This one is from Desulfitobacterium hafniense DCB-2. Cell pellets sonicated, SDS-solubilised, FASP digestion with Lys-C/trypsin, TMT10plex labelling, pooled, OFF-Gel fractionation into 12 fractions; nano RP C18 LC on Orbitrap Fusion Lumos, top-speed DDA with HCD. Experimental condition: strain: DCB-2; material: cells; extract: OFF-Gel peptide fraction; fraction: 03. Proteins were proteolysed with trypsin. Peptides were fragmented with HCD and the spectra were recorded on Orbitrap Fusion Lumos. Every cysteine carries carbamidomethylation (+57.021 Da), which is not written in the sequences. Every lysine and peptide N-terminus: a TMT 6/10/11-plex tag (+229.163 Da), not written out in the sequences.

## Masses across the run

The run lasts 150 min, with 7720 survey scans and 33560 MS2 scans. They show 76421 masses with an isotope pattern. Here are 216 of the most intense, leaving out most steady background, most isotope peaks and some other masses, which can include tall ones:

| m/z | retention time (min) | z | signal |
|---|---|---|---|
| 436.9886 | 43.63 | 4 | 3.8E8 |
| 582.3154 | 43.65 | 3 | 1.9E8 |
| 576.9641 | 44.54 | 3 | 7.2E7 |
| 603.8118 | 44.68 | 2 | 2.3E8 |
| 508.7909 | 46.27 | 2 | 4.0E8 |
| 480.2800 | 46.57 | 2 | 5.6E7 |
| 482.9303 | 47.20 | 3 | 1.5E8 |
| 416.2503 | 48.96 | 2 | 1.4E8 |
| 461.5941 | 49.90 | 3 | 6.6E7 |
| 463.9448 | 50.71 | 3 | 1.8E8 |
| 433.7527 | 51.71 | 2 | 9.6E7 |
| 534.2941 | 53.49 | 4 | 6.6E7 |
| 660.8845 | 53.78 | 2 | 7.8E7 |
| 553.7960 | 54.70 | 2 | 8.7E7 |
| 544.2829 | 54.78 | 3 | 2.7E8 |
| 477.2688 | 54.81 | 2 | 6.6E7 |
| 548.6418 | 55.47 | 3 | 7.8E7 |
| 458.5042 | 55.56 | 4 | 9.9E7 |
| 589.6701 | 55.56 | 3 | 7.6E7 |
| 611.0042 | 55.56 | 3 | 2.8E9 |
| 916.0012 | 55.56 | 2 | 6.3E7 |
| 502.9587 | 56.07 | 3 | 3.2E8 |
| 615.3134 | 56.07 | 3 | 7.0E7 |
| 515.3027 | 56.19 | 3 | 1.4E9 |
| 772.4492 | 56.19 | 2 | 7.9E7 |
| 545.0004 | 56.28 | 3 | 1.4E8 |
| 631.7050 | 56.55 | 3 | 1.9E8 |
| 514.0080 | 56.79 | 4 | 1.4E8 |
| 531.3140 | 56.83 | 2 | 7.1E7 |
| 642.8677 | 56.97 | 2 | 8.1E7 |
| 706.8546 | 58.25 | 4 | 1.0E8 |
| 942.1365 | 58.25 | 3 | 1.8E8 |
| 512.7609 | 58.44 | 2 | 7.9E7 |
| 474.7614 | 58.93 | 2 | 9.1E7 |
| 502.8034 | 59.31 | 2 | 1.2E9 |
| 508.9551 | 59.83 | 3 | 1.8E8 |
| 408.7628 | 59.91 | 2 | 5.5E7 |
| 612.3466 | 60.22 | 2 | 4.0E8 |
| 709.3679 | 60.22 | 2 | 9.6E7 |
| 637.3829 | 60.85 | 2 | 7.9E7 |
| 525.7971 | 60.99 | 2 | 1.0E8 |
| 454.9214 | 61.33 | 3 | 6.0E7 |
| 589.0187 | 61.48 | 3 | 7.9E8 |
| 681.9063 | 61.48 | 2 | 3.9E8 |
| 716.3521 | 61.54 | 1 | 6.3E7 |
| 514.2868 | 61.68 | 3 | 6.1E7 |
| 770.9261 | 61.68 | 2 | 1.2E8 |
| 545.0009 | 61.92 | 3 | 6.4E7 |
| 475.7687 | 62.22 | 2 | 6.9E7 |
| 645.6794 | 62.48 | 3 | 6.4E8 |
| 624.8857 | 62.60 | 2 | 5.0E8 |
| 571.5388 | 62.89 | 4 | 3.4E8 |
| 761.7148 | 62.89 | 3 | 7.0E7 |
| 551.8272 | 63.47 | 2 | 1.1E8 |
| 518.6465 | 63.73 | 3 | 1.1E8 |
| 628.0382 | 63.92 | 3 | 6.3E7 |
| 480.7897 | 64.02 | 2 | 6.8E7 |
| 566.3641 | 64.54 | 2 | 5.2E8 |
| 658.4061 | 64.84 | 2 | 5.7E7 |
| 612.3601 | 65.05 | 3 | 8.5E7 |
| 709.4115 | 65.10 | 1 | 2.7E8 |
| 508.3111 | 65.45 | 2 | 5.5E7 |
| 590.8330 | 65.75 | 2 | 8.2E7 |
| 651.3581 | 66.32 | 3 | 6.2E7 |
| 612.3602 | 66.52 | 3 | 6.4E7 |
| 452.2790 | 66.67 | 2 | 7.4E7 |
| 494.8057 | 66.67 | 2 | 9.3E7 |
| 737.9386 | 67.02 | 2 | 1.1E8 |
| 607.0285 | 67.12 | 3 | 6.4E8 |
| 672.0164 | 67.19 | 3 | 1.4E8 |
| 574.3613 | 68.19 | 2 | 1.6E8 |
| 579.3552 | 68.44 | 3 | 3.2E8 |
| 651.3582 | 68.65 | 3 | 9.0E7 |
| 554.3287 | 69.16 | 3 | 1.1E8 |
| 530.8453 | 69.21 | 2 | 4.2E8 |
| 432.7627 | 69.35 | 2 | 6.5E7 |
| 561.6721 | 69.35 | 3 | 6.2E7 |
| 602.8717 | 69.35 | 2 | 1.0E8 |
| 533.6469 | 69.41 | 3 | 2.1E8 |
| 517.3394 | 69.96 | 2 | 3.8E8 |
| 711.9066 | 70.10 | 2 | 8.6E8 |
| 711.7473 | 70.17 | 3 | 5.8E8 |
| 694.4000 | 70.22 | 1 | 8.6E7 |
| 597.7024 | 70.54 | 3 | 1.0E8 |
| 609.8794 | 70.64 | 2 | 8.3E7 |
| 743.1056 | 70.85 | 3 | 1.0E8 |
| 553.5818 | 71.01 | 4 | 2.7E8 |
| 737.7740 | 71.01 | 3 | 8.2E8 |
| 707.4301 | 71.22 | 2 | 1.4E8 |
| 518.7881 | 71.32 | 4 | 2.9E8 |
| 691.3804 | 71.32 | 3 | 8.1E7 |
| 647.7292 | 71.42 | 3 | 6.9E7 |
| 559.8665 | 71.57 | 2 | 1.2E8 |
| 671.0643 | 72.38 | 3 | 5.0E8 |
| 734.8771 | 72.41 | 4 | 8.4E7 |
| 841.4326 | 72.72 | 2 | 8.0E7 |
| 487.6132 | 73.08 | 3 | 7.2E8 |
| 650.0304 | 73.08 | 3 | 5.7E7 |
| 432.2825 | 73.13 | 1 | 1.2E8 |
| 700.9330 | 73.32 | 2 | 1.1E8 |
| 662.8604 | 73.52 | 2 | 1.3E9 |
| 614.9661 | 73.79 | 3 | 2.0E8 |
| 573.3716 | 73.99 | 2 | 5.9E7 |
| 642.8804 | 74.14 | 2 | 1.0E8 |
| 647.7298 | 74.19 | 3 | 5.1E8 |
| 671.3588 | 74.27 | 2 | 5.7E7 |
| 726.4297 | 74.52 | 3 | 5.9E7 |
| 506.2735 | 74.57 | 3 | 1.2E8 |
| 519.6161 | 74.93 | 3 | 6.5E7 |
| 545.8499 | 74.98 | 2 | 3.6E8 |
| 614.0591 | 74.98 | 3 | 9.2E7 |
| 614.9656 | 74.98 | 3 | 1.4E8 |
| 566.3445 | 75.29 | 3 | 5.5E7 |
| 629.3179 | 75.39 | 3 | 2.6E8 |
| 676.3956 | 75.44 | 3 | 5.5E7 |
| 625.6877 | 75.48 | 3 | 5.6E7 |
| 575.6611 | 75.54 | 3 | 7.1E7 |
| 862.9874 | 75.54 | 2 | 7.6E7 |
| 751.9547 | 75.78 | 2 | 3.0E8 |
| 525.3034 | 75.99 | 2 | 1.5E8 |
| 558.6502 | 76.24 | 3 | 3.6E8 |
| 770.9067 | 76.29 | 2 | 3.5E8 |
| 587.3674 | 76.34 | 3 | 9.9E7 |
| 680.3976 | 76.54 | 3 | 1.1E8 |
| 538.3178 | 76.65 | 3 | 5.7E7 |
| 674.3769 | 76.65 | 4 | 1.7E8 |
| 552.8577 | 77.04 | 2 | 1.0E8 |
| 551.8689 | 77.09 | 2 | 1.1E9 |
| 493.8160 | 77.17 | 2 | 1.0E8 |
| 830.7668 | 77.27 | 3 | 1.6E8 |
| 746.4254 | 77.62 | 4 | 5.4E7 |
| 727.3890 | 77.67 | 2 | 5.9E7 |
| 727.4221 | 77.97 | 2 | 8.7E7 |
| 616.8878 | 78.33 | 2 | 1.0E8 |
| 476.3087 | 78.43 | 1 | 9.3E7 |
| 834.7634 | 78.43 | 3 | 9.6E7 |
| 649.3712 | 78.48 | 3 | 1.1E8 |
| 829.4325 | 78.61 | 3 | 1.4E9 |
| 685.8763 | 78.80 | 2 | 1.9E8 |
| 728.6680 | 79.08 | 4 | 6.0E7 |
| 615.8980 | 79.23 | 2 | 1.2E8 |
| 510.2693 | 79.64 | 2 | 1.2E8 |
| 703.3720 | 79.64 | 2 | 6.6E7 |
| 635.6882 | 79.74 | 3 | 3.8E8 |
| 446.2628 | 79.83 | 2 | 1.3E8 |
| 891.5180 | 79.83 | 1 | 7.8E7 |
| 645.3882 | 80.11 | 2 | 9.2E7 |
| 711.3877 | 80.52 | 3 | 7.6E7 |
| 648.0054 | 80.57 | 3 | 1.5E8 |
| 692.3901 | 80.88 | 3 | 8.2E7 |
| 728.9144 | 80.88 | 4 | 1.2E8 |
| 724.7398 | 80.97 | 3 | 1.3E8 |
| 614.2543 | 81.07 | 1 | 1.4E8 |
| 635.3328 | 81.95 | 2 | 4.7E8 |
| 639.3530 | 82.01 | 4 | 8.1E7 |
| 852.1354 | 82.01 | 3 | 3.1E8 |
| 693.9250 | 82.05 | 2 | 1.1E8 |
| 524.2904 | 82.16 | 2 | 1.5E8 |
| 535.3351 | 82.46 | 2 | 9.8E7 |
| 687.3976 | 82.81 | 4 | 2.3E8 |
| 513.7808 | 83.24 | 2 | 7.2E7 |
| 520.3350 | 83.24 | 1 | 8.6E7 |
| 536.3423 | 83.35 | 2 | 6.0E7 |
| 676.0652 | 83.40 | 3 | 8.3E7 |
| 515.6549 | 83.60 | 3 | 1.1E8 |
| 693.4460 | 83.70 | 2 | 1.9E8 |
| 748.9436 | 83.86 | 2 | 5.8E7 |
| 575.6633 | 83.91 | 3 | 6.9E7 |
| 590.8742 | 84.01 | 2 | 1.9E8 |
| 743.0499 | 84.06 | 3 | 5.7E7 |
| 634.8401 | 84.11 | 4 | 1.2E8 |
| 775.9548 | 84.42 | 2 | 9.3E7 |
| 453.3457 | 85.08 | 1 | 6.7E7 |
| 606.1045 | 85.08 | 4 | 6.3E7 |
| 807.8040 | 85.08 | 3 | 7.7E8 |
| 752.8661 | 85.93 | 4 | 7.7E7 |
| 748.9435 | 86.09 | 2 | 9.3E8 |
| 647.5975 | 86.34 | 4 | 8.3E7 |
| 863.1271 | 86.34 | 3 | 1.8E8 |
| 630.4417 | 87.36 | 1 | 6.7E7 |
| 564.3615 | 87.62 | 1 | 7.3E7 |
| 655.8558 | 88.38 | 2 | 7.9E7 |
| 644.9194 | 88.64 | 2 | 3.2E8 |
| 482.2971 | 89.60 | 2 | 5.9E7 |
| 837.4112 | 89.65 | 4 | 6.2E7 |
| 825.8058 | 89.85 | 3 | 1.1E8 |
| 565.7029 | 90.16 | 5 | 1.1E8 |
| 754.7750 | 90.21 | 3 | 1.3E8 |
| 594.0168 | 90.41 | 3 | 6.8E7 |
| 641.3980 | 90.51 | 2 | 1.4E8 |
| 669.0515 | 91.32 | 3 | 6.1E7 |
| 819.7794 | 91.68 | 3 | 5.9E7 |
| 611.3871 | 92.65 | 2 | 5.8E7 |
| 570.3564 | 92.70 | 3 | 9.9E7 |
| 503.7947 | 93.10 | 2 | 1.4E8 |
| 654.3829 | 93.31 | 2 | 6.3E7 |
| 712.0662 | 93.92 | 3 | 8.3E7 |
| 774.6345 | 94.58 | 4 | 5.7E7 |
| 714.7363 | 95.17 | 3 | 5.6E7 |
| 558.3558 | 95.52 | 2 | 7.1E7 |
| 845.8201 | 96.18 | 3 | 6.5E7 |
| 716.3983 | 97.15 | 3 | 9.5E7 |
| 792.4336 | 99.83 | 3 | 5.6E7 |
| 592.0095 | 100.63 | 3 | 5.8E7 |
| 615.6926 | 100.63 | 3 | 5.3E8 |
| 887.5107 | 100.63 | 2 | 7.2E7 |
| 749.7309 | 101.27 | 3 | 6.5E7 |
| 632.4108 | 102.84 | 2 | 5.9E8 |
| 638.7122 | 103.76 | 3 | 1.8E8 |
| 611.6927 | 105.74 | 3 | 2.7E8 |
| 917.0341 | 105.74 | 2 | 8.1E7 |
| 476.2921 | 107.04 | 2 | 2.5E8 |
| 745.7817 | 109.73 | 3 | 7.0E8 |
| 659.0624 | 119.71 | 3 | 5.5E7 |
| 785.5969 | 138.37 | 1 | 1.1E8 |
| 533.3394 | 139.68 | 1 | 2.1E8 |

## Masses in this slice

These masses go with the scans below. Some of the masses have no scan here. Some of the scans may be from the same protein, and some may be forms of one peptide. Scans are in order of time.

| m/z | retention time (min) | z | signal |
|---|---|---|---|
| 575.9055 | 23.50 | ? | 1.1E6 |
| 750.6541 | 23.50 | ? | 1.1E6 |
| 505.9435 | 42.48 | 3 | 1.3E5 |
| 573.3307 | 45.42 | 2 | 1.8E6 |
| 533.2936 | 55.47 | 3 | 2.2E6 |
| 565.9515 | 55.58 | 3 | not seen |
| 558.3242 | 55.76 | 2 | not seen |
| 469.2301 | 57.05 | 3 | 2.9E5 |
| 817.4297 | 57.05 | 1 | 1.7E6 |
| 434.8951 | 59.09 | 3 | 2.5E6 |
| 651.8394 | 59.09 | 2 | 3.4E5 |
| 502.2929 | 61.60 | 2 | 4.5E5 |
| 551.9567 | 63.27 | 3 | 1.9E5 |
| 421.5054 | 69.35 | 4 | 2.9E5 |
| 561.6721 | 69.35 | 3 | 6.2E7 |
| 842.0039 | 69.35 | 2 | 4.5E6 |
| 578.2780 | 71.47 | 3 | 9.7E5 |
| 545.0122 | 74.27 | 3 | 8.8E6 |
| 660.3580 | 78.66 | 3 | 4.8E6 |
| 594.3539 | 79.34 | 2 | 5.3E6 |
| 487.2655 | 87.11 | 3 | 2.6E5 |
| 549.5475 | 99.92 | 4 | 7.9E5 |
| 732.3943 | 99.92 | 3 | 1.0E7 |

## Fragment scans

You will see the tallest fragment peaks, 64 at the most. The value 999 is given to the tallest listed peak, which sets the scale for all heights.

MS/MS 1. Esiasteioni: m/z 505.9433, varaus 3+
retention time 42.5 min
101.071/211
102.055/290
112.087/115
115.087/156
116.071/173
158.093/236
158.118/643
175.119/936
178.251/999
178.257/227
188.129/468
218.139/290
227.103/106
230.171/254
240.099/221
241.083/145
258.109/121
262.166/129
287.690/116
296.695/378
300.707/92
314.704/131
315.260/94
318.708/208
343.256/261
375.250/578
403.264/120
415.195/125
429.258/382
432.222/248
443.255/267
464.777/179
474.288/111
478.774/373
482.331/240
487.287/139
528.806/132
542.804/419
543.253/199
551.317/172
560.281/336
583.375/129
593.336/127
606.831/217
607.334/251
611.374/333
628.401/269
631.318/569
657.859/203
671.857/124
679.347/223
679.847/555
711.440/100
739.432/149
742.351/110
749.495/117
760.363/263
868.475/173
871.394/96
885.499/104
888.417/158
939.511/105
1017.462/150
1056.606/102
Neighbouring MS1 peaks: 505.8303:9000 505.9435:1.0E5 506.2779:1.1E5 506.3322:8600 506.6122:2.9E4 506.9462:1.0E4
What each peak is:
* 101.071 = imm(Q)
* 102.055 = imm(E)
* 112.087 = imm(R-NH3)
* 158.093 = y1-NH3
* 175.119 = y1
* 230.171 = intact tag
* 240.099 = internal-EQ-H2O
* 258.109 = internal-EQ
* 314.704 = b3^2
* 315.260 = a1
* 343.256 = b1
* 415.195 = y3-NH3
* 432.222 = y3
* 443.255 = b5^2
* 478.774 = b6^2
* 482.331 = b2-NH3
* 542.804 = b7^2
* 543.253 = y4-NH3
* 560.281 = y4
* 606.831 = b8^2
* 607.334 = b8^2 M+1
* 611.374 = b3-NH3
* 628.401 = b3
* 631.318 = y5
* 739.432 = b4-NH3
* 742.351 = y6-H2O
* 760.363 = y6
* 868.475 = b5-NH3
* 871.394 = y7-NH3
* 885.499 = b5
* 888.417 = y7
* 939.511 = b6-NH3
* 1017.462 = y8
Putative IDs:
1) IREQEAQQER (confidence 0.99)

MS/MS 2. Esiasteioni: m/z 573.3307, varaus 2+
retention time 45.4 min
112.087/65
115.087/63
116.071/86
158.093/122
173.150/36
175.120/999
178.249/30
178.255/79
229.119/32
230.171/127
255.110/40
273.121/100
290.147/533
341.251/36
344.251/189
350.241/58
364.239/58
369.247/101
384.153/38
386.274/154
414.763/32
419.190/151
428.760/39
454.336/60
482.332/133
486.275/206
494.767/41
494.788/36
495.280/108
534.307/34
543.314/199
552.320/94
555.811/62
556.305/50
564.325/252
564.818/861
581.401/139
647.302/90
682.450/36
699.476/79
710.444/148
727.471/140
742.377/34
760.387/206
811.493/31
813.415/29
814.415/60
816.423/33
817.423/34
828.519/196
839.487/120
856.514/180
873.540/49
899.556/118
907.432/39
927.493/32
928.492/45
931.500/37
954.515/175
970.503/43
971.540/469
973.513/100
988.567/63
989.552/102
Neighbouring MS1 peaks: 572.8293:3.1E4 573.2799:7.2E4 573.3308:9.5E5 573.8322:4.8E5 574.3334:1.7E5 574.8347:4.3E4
What each peak is:
* 112.087 = imm(R-NH3)
* 158.093 = y1-NH3
* 175.120 = y1
* 229.119 = internal-VE
* 230.171 = intact tag
* 273.121 = y2-NH3
* 290.147 = y2
* 364.239 = b4^2
* 386.274 = b1
* 419.190 = y3
* 428.760 = b5^2
* 482.332 = b2-NH3
* 486.275 = b6^2
* 564.325 = prec-H2O^2
* 564.818 = prec-NH3^2
* 581.401 = b3-NH3
* 647.302 = y5
* 699.476 = a4
* 710.444 = b4-NH3
* 727.471 = b4
* 742.377 = y6-H2O
* 760.387 = y6
* 828.519 = a5
* 839.487 = b5-NH3
* 856.514 = b5
* 954.515 = b6-NH3
* 971.540 = b6
Putative IDs:
1) RIVEEDR (confidence 0.95)

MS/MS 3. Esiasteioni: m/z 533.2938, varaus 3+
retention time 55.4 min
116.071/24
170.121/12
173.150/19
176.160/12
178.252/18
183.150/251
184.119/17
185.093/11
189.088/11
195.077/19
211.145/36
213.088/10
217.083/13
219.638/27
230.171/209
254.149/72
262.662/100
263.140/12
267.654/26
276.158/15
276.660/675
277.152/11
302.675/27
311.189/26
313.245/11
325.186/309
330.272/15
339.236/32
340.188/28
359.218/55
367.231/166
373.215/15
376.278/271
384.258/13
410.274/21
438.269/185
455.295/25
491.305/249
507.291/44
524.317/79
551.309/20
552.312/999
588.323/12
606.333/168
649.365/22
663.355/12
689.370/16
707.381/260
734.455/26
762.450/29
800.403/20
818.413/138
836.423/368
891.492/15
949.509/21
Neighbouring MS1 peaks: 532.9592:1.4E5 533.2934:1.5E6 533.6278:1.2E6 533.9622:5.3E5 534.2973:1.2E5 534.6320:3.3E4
What each peak is:
* 183.150 = internal-PI-CO
* 184.119 = b1^2
* 189.088 = internal-TD-CO
* 211.145 = internal-PI
* 217.083 = internal-TD
* 219.638 = b2^2
* 230.171 = intact tag
* 267.654 = b3-H2O^2
* 276.660 = b3^2
* 325.186 = b4^2
* 339.236 = a1
* 340.188 = internal-PIE
* 367.231 = b1
* 373.215 = b5-NH3^2
* 376.278 = y1
* 410.274 = a2
* 438.269 = b2
* 491.305 = y2
* 524.317 = a3
* 552.312 = b3
* 588.323 = y3-H2O
* 606.333 = y3
* 649.365 = b4
* 689.370 = y4-H2O
* 707.381 = y4
* 734.455 = a5
* 762.450 = b5
* 818.413 = y5-H2O
* 836.423 = y5
* 891.492 = b6
* 949.509 = y6
Putative IDs:
1) HANPIETDDK (confidence 0.99)

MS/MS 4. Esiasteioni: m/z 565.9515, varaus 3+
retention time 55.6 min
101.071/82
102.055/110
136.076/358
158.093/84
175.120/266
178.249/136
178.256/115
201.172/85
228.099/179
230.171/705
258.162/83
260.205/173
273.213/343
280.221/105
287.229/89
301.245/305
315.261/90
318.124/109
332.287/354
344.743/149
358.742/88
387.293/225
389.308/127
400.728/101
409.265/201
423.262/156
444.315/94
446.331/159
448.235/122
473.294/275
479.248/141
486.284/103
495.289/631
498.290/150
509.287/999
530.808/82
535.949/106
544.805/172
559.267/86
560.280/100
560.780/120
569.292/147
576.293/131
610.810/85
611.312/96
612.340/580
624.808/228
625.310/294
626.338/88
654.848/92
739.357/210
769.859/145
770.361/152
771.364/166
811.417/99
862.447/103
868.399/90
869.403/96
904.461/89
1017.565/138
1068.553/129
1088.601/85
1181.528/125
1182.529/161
What each peak is:
* 101.071 = imm(Q)
* 102.055 = imm(E)
* 136.076 = imm(Y)
* 158.093 = y1-NH3
* 175.120 = y1
* 230.171 = intact tag
* 258.162 = b2^2
* 318.124 = y2-NH3
* 448.235 = y3
* 479.248 = b6^2
* 498.290 = b2-NH3
* 559.267 = y4-NH3
* 560.280 = prec-NH3^3
* 560.780 = b7^2
* 576.293 = y4
* 624.808 = b8^2
* 625.310 = b8^2 M+1
* 739.357 = y5
* 811.417 = b5-NH3
* 868.399 = y6
* 869.403 = y6 M+1
* 1181.528 = y9
* 1182.529 = y9 M+1
Putative IDs:
1) ERPSEEYQLCR (confidence 0.99)

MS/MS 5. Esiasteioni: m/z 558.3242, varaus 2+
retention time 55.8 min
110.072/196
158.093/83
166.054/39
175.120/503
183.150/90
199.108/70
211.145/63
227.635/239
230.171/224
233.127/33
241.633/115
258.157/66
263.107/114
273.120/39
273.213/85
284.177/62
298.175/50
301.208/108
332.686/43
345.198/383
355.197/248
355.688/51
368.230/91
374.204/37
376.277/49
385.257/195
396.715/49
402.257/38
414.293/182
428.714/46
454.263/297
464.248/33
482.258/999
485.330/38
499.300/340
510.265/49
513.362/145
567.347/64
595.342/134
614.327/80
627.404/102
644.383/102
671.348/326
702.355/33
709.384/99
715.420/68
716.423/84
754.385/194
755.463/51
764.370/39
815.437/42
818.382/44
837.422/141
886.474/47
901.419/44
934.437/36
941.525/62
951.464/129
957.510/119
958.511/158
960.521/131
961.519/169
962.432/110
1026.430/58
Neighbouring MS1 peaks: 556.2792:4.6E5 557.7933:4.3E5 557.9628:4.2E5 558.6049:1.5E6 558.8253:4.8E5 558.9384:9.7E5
What each peak is:
* 158.093 = y1-NH3
* 175.120 = y1
* 230.171 = intact tag
* 273.120 = y2-NH3
* 273.213 = a1
* 301.208 = b1
* 414.293 = b2
* 513.362 = b3
* 627.404 = b4
* 702.355 = y6
* 755.463 = b5
* 815.437 = y7
* 941.525 = b7
Putative IDs:
1) ALVNQADR (confidence 0.99)
Probable co-eluting peptide: DHINM[Oxidation]M[Oxidation]GDNPLR [z=3] - y3 385.257, b2 482.258, y4 499.300, b3 595.342, y5 614.327, y6 671.348, b4 709.384, y7 818.382

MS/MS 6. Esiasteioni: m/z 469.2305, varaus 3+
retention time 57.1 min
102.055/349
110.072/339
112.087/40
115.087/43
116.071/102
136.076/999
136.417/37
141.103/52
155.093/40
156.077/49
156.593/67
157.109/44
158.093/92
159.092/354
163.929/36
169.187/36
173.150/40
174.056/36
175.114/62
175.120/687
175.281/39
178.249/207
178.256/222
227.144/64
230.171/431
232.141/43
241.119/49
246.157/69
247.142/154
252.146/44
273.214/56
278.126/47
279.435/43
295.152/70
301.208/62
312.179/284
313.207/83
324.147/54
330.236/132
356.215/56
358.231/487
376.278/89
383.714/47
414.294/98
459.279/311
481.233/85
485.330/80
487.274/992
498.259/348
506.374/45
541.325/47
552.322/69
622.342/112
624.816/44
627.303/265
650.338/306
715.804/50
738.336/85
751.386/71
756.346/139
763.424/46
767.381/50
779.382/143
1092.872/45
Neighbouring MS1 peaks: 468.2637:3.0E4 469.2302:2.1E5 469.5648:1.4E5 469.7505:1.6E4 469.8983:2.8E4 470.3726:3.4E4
What each peak is:
* 102.055 = imm(E)
* 110.072 = imm(H)
* 112.087 = imm(R-NH3)
* 136.076 = imm(Y)
* 156.593 = y2^2
* 157.109 = y1-H2O
* 158.093 = y1-NH3
* 159.092 = imm(W)
* 175.120 = y1
* 230.171 = intact tag
* 241.119 = y3-NH3^2
* 295.152 = y2-NH3
* 312.179 = y2
* 324.147 = internal-WH
* 330.236 = a1
* 358.231 = b1
* 459.279 = a2
* 481.233 = y3-NH3
* 487.274 = b2
* 498.259 = y3
* 622.342 = a3
* 627.303 = y4
* 650.338 = b3
* 738.336 = y5-H2O
* 751.386 = a4
* 756.346 = y5
* 779.382 = b4
Putative IDs:
1) QEYEEWHR (confidence 0.99)

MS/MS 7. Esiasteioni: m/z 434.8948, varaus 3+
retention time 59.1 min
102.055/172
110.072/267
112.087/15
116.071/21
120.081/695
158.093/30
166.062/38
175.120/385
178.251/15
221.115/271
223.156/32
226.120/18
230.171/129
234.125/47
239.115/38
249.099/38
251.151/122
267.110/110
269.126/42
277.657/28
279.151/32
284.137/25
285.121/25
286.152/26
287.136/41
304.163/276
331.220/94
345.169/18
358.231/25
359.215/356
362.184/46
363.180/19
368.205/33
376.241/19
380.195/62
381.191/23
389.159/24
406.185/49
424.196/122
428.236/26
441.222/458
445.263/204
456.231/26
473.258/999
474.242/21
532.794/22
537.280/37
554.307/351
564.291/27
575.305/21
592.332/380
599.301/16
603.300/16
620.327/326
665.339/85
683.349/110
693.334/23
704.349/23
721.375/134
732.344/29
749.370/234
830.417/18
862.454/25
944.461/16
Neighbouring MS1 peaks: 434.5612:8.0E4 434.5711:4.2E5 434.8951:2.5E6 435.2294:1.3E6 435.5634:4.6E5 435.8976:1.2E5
What each peak is:
* 102.055 = imm(E)
* 110.072 = imm(H)
* 112.087 = imm(R-NH3)
* 120.081 = imm(F)
* 158.093 = y1-NH3
* 175.120 = y1
* 221.115 = y3^2
* 223.156 = internal-LH-CO
* 230.171 = intact tag
* 239.115 = internal-HE-CO
* 249.099 = internal-HE-H2O
* 251.151 = internal-LH
* 267.110 = internal-HE
* 277.657 = y4^2
* 286.152 = y2-H2O
* 287.136 = y2-NH3
* 304.163 = y2
* 331.220 = a1
* 359.215 = b1
* 362.184 = internal-ELH-H2O
* 380.195 = internal-ELH
* 424.196 = y3-NH3
* 441.222 = y3
* 445.263 = a2
* 456.231 = b2-NH3
* 473.258 = b2
* 537.280 = y4-NH3
* 554.307 = y4
* 592.332 = a3
* 603.300 = b3-NH3
* 620.327 = b3
* 665.339 = y5-H2O
* 683.349 = y5
* 721.375 = a4
* 732.344 = b4-NH3
* 749.370 = b4
* 830.417 = y6
* 862.454 = b5
* 944.461 = y7
Putative IDs:
1) ENFELHER (confidence 0.99)

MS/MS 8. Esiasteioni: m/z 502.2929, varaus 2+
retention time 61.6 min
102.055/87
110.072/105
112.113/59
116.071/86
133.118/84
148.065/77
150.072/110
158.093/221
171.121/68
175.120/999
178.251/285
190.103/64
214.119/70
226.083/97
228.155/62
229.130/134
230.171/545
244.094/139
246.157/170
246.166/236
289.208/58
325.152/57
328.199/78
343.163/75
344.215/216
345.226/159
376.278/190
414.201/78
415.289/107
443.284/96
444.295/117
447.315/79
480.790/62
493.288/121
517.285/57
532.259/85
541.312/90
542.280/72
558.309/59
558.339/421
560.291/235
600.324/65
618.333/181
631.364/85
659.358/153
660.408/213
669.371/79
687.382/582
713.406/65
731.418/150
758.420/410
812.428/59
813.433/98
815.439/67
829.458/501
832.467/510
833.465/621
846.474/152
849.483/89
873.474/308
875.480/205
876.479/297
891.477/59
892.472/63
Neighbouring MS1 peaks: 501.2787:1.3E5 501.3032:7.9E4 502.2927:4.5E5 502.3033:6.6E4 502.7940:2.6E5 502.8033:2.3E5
What each peak is: -
Putative IDs: no reliable match

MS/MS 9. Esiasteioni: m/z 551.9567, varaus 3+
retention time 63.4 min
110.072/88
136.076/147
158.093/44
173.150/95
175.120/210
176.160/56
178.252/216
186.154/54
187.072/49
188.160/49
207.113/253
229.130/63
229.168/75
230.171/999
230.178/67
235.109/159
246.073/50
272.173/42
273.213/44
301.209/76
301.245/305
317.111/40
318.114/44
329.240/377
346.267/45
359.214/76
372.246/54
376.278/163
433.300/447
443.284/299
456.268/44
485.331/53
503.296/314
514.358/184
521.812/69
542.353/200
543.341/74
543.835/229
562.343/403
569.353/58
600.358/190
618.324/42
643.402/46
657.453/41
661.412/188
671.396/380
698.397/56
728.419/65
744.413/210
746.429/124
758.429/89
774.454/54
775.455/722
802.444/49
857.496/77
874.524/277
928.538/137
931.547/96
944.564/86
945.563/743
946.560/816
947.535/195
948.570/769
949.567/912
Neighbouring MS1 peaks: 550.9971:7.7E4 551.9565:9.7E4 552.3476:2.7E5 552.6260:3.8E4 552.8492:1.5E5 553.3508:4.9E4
What each peak is:
* 110.072 = imm(H)
* 158.093 = y1-NH3
* 175.120 = y1
* 230.171 = intact tag
* 272.173 = y2
* 359.214 = b1
* 456.268 = b2
* 569.353 = b3
* 698.397 = b4
Putative IDs:
1) EPLEAM[Oxidation]ESIHPR (confidence 0.50)

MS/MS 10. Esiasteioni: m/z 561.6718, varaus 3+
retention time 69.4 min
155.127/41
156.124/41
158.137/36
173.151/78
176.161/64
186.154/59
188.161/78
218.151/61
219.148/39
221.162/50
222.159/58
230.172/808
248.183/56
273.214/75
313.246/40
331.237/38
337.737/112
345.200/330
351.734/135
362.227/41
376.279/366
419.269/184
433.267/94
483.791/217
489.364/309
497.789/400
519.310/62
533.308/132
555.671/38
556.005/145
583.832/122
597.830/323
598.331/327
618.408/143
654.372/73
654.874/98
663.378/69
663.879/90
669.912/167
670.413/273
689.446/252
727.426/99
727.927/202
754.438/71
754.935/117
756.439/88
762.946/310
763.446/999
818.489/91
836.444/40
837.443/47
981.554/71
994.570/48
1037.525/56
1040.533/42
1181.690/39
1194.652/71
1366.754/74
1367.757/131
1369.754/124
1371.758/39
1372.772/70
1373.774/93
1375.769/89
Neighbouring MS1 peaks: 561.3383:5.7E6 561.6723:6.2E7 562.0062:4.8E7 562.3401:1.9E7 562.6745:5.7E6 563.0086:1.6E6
What each peak is:
* 230.172 = intact tag
* 345.200 = b1
* 351.734 = b2^2
* 376.279 = y1
* 433.267 = b3^2
* 489.364 = y2
* 497.789 = b4^2
* 533.308 = b5^2
* 555.671 = prec-H2O^3
* 597.830 = b6^2
* 598.331 = b6^2 M+1
* 618.408 = y3
* 654.372 = b7^2
* 654.874 = b7^2 M+1
* 669.912 = y7^2
* 670.413 = y7^2 M+1
* 689.446 = y4
* 818.489 = y5
* 981.554 = y6
* 994.570 = b4
* 1194.652 = b6
Putative IDs:
1) DKYEAELK (confidence 0.99)

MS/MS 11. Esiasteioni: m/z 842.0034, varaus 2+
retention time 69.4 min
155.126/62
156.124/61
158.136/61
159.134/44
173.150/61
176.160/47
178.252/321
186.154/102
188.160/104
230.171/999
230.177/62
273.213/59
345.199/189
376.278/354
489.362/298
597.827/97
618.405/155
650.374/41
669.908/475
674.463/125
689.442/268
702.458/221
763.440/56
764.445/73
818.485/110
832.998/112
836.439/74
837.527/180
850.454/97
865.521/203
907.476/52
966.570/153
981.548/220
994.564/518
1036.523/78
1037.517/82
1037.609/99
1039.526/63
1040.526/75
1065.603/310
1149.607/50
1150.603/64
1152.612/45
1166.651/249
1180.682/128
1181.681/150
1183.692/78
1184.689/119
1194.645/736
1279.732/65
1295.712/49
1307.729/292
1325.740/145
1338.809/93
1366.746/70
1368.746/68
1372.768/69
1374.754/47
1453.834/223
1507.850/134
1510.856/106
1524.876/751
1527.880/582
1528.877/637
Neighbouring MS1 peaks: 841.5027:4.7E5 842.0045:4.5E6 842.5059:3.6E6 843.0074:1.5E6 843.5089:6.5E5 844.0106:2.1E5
Same neutral mass as scan 10, at another charge and at about the same time. Recurring here: that scan's b6^2, y1, y2, y3, y4, y5, y6 and y7^2.
What each peak is:
* 230.171 = intact tag
* 345.199 = b1
* 376.278 = y1
* 489.362 = y2
* 597.827 = b6^2
* 618.405 = y3
* 650.374 = internal-KYE
* 669.908 = y7^2
* 674.463 = a2
* 689.442 = y4
* 702.458 = b2
* 818.485 = y5
* 832.998 = prec-H2O^2
* 837.527 = a3
* 865.521 = b3
* 966.570 = a4
* 981.548 = y6
* 994.564 = b4
* 1037.609 = a5
* 1065.603 = b5
* 1166.651 = a6
* 1194.645 = b6
* 1279.732 = a7
* 1307.729 = b7
* 1338.809 = y7
Putative IDs:
1) DKYEAELK (confidence 0.99)

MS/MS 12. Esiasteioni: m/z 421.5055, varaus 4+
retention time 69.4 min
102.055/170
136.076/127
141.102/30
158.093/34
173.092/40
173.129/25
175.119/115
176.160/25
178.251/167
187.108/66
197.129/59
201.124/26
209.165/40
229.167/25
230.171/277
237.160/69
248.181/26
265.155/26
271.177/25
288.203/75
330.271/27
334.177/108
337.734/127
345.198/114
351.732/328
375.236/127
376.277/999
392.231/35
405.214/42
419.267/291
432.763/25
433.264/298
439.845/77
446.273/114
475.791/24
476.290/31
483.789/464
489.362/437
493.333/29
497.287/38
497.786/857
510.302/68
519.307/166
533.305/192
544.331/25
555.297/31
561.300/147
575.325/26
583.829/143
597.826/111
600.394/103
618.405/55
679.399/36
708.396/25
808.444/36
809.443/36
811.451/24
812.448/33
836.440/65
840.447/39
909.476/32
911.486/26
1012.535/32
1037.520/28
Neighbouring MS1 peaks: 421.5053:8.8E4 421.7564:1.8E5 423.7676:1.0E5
The same neutral mass as scan 11, at another charge and at about the same time. Recurring here: that scan's b1, b6^2, y1, y2 and y3.
What each peak is:
* 102.055 = imm(E)
* 136.076 = imm(Y)
* 230.171 = intact tag
* 345.198 = b1
* 351.732 = b2^2
* 376.277 = y1
* 433.264 = b3^2
* 489.362 = y2
* 497.786 = b4^2
* 533.305 = b5^2
* 597.826 = b6^2
* 600.394 = y3-H2O
* 618.405 = y3
Putative IDs:
1) DKYEAELK (confidence 0.99)

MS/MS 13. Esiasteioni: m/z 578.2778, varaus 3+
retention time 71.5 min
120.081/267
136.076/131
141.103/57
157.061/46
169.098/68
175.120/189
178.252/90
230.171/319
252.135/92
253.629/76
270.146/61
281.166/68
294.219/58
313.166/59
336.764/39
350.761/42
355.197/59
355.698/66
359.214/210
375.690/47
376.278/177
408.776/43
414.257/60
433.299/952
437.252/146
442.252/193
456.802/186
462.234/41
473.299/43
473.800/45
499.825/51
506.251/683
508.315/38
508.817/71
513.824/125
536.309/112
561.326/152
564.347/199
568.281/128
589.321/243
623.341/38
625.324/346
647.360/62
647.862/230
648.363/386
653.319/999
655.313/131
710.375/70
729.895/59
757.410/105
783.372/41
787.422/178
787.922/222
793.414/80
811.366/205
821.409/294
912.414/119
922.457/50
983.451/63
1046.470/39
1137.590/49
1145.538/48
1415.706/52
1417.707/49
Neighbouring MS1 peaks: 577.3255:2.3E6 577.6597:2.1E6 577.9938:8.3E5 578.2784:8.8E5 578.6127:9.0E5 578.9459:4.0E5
What each peak is: -
Putative IDs: no confident match

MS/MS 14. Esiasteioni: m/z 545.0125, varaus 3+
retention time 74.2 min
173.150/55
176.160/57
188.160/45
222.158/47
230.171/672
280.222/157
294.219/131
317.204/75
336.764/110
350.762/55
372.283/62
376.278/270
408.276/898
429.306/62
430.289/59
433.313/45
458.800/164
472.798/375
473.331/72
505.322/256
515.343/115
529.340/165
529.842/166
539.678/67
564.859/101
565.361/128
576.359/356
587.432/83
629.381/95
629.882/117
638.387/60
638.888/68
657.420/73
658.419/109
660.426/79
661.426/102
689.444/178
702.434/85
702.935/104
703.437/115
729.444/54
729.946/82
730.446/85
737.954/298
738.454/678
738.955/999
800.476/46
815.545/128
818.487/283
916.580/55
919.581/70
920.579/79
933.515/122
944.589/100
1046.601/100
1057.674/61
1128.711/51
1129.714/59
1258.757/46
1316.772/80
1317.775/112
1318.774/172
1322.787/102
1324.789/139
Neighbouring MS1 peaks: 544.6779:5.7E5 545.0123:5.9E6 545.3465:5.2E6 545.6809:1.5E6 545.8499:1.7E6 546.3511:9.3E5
What each peak is:
* 230.171 = intact tag
* 294.219 = b1^2
* 350.762 = b2^2
* 376.278 = y1
* 408.276 = b3^2
* 472.798 = b4^2
* 505.322 = y2
* 529.340 = b5^2
* 529.842 = b5^2 M+1
* 564.859 = b6^2
* 565.361 = b6^2 M+1
* 576.359 = y3
* 587.432 = b1
* 629.381 = b7^2
* 629.882 = b7^2 M+1
* 689.444 = y4
* 800.476 = y5-H2O
* 815.545 = b3
* 818.487 = y5
* 933.515 = y6
* 944.589 = b4
* 1046.601 = y7
* 1057.674 = b5
* 1128.711 = b6
* 1129.714 = b6 M+1
Putative IDs:
1) KIDELAEK (confidence 0.99)

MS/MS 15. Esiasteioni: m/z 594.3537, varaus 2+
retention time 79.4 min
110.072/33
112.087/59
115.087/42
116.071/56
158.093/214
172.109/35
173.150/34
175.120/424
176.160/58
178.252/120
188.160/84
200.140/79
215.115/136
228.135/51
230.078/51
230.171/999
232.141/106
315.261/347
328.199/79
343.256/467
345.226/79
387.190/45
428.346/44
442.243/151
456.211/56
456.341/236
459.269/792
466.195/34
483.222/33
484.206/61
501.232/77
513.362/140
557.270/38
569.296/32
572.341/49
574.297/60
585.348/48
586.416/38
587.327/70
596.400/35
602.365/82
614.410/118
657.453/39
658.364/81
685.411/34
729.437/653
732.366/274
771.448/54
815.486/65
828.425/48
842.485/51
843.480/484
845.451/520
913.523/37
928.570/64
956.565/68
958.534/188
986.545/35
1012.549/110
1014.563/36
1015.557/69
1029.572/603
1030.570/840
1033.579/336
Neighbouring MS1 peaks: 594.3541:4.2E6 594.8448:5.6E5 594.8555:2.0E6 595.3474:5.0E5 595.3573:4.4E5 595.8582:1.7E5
What each peak is:
* 112.087 = imm(R-NH3)
* 158.093 = y1-NH3
* 175.120 = y1
* 200.140 = internal-NL-CO
* 215.115 = y2-NH3
* 228.135 = internal-NL
* 230.078 = internal-DN
* 230.171 = intact tag
* 232.141 = y2
* 315.261 = a1
* 328.199 = y3-NH3
* 343.256 = b1
* 345.226 = y3
* 387.190 = internal-LGTD
* 428.346 = a2
* 442.243 = y4-NH3
* 456.341 = b2
* 459.269 = y4
* 513.362 = b3
* 557.270 = y5-NH3
* 574.297 = y5
* 585.348 = prec-H2O^2
* 586.416 = a4
* 596.400 = b4-H2O
* 614.410 = b4
* 729.437 = b5
* 732.366 = y7
* 815.486 = a6
* 828.425 = y8-NH3
* 843.480 = b6
* 845.451 = y8
* 928.570 = a7
* 956.565 = b7
Putative IDs:
1) ILGTDNLGR (confidence 0.95)
2) LLGTDNLGR (confidence 0.05)

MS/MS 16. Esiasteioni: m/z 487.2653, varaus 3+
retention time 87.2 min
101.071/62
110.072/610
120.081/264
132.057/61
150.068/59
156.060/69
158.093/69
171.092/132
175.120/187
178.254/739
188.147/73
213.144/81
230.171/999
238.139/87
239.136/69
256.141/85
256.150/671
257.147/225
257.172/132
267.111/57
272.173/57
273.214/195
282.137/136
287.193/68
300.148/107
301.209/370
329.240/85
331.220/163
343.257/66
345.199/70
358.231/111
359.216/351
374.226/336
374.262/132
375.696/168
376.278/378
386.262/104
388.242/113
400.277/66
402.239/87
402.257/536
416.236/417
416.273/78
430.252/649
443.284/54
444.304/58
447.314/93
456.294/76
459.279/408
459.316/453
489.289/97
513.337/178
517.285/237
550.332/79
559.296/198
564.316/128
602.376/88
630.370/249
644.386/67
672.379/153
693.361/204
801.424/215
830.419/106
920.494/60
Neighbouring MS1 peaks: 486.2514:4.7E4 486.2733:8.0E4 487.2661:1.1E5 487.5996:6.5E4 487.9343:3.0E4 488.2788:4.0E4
What each peak is:
* 110.072 = imm(H)
* 120.081 = imm(F)
* 158.093 = y1-NH3
* 175.120 = y1
* 230.171 = intact tag
* 273.214 = a1
* 301.209 = b1
* 388.242 = a2
* 416.236 = b2
* 489.289 = a3
* 517.285 = b3
* 564.316 = y4
* 602.376 = a4
* 630.370 = b4
* 693.361 = y5
* 830.419 = y6
Putative IDs:
1) ADTLHELFER (confidence 0.99)

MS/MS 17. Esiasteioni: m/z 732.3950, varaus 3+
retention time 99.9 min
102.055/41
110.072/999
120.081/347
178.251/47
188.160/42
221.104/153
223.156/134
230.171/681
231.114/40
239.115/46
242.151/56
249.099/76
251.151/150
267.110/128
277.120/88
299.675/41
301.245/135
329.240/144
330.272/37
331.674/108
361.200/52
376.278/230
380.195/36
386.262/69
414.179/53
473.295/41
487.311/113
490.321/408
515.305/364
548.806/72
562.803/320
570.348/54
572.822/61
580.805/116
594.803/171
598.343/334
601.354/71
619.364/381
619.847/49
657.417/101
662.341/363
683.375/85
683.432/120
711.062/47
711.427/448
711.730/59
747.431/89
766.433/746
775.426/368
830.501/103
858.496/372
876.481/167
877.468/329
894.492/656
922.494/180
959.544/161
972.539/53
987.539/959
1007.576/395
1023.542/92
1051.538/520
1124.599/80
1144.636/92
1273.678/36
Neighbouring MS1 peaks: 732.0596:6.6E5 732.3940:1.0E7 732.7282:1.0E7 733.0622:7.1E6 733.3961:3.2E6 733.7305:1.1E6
What each peak is:
* 102.055 = imm(E)
* 110.072 = imm(H)
* 120.081 = imm(F)
* 223.156 = internal-HL-CO
* 230.171 = intact tag
* 239.115 = internal-EH-CO
* 242.151 = internal-LQ
* 249.099 = internal-EH-H2O
* 251.151 = internal-HL
* 267.110 = internal-EH
* 277.120 = internal-FE
* 301.245 = a1
* 329.240 = b1
* 376.278 = y1
* 380.195 = internal-EHL
* 386.262 = b2
* 414.179 = internal-FEH
* 473.295 = y2-NH3
* 487.311 = a3
* 490.321 = y2
* 515.305 = b3
* 572.822 = y7^2
* 594.803 = b8^2
* 598.343 = b4-CH4SO
* 601.354 = y3-H2O
* 619.364 = y3
* 662.341 = b4
* 711.062 = prec-CH4SO^3
* 711.427 = b5-CH4SO
* 747.431 = a5
* 766.433 = y4
* 775.426 = b5
* 858.496 = b6-CH4SO
* 876.481 = y5-H2O
* 877.468 = y5-NH3
* 894.492 = y5
* 922.494 = b6
* 987.539 = b7-CH4SO
* 1007.576 = y6
* 1023.542 = a7
* 1051.538 = b7
* 1124.599 = b8-CH4SO
* 1144.636 = y7
* 1273.678 = y8
Putative IDs:
1) VGEM[Oxidation]IFEHLQFENK (confidence 0.99)

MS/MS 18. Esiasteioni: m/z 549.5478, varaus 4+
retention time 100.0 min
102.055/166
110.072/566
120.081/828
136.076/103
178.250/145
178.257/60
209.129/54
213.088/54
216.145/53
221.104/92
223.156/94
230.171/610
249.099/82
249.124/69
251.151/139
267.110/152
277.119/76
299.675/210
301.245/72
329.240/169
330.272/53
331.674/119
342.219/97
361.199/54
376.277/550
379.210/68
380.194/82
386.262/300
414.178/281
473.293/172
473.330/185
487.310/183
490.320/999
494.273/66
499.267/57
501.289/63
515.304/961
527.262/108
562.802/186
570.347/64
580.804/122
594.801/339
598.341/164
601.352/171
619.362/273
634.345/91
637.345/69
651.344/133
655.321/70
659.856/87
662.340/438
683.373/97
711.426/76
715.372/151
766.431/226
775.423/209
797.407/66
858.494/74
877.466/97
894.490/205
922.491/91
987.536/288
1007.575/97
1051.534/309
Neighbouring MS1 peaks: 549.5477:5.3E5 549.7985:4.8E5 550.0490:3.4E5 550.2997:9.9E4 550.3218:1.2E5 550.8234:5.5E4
Same neutral mass as scan 17, at another charge and at about the same time. The peaks in common include scan 17's b7, b8^2, y1, y2, y3, y4, y5 and y6.
What each peak is:
* 102.055 = imm(E)
* 110.072 = imm(H)
* 120.081 = imm(F)
* 223.156 = internal-HL-CO
* 230.171 = intact tag
* 249.099 = internal-EH-H2O
* 249.124 = internal-FE-CO
* 251.151 = internal-HL
* 267.110 = internal-EH
* 277.119 = internal-FE
* 301.245 = a1
* 329.240 = b1
* 376.277 = y1
* 379.210 = internal-HLQ
* 380.194 = internal-EHL
* 386.262 = b2
* 414.178 = internal-FEH
* 473.293 = y2-NH3
* 487.310 = a3
* 490.320 = y2
* 515.304 = b3
* 527.262 = internal-IFEH
* 594.801 = b8^2
* 598.341 = b4-CH4SO
* 601.352 = y3-H2O
* 619.362 = y3
* 634.345 = a4
* 637.345 = y8^2
* 651.344 = b9^2
* 662.340 = b4
* 711.426 = b5-CH4SO
* 715.372 = b10^2
* 766.431 = y4
* 775.423 = b5
* 858.494 = b6-CH4SO
* 877.466 = y5-NH3
* 894.490 = y5
* 922.491 = b6
* 987.536 = b7-CH4SO
* 1007.575 = y6
* 1051.534 = b7
Putative IDs:
1) VGEM[Oxidation]IFEHLQFENK (confidence 0.99)

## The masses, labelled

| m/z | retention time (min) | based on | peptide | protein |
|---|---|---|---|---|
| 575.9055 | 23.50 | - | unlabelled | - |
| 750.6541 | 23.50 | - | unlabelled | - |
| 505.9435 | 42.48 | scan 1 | IREQEAQQER | Chromosome segregation ATPase-like protein (B8FVU9) |
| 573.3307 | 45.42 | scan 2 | RIVEEDR | Radical SAM domain protein (B8G0A3) |
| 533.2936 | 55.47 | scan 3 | HANPIETDDK | Uncharacterized protein (B8G2E8) |
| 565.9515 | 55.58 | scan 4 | ERPSEEYQLCR | AAA ATPase central domain protein (B8G2H7) |
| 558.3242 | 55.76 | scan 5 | ALVNQADR | AAA ATPase central domain protein (B8G2H7) |
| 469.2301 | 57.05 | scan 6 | QEYEEWHR | Chromosome segregation ATPase-like protein (B8FVU9) |
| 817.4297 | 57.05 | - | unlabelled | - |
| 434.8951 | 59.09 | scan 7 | ENFELHER | Chromosome segregation ATPase-like protein (B8FVU9) |
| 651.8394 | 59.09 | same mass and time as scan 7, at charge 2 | ENFELHER | Chromosome segregation ATPase-like protein (B8FVU9) |
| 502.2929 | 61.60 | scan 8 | unlabelled | - |
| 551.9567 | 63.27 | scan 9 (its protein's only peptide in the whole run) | EPLEAM[Oxidation]ESIHPR (only a guess) | Transcriptional regulator, ArsR family (B8G2I9), if the peptide is right (rests on one peptide) |
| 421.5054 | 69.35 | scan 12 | DKYEAELK | Uncharacterized protein (B8G2E8) |
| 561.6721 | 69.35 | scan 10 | DKYEAELK | Uncharacterized protein (B8G2E8) |
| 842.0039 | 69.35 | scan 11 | DKYEAELK | Uncharacterized protein (B8G2E8) |
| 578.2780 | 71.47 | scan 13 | unlabelled | - |
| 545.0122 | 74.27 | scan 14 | KIDELAEK | whiA |
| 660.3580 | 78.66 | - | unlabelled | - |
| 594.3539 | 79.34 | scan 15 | ILGTDNLGR | Binding-protein-dependent transport systems inner membrane component (B8FZY1) |
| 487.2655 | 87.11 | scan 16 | ADTLHELFER | Chromosome segregation ATPase-like protein (B8FVU9) |
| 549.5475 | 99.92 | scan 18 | VGEM[Oxidation]IFEHLQFENK | Uncharacterized protein (B8G2E8) |
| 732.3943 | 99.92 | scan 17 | VGEM[Oxidation]IFEHLQFENK | Uncharacterized protein (B8G2E8) |

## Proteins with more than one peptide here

- Scans 1, 6, 7 and 16: 4 peptides of Chromosome segregation ATPase-like protein (Dhaf_0670, B8FVU9). These scans cover residues 222-229, 446-455, 718-725 and 951-960 of its 1159 residues.
- Scans 3, 10, 11, 12, 17 and 18: 3 peptides of Uncharacterized protein (Dhaf_3280, B8G2E8). These scans cover residues 140-147, 253-262 and 323-336 of its 369 residues.
- Scans 4 and 5: 2 peptides of AAA ATPase central domain protein (Dhaf_3309, B8G2H7). These scans cover residues 33-43 and 585-592 of its 617 residues.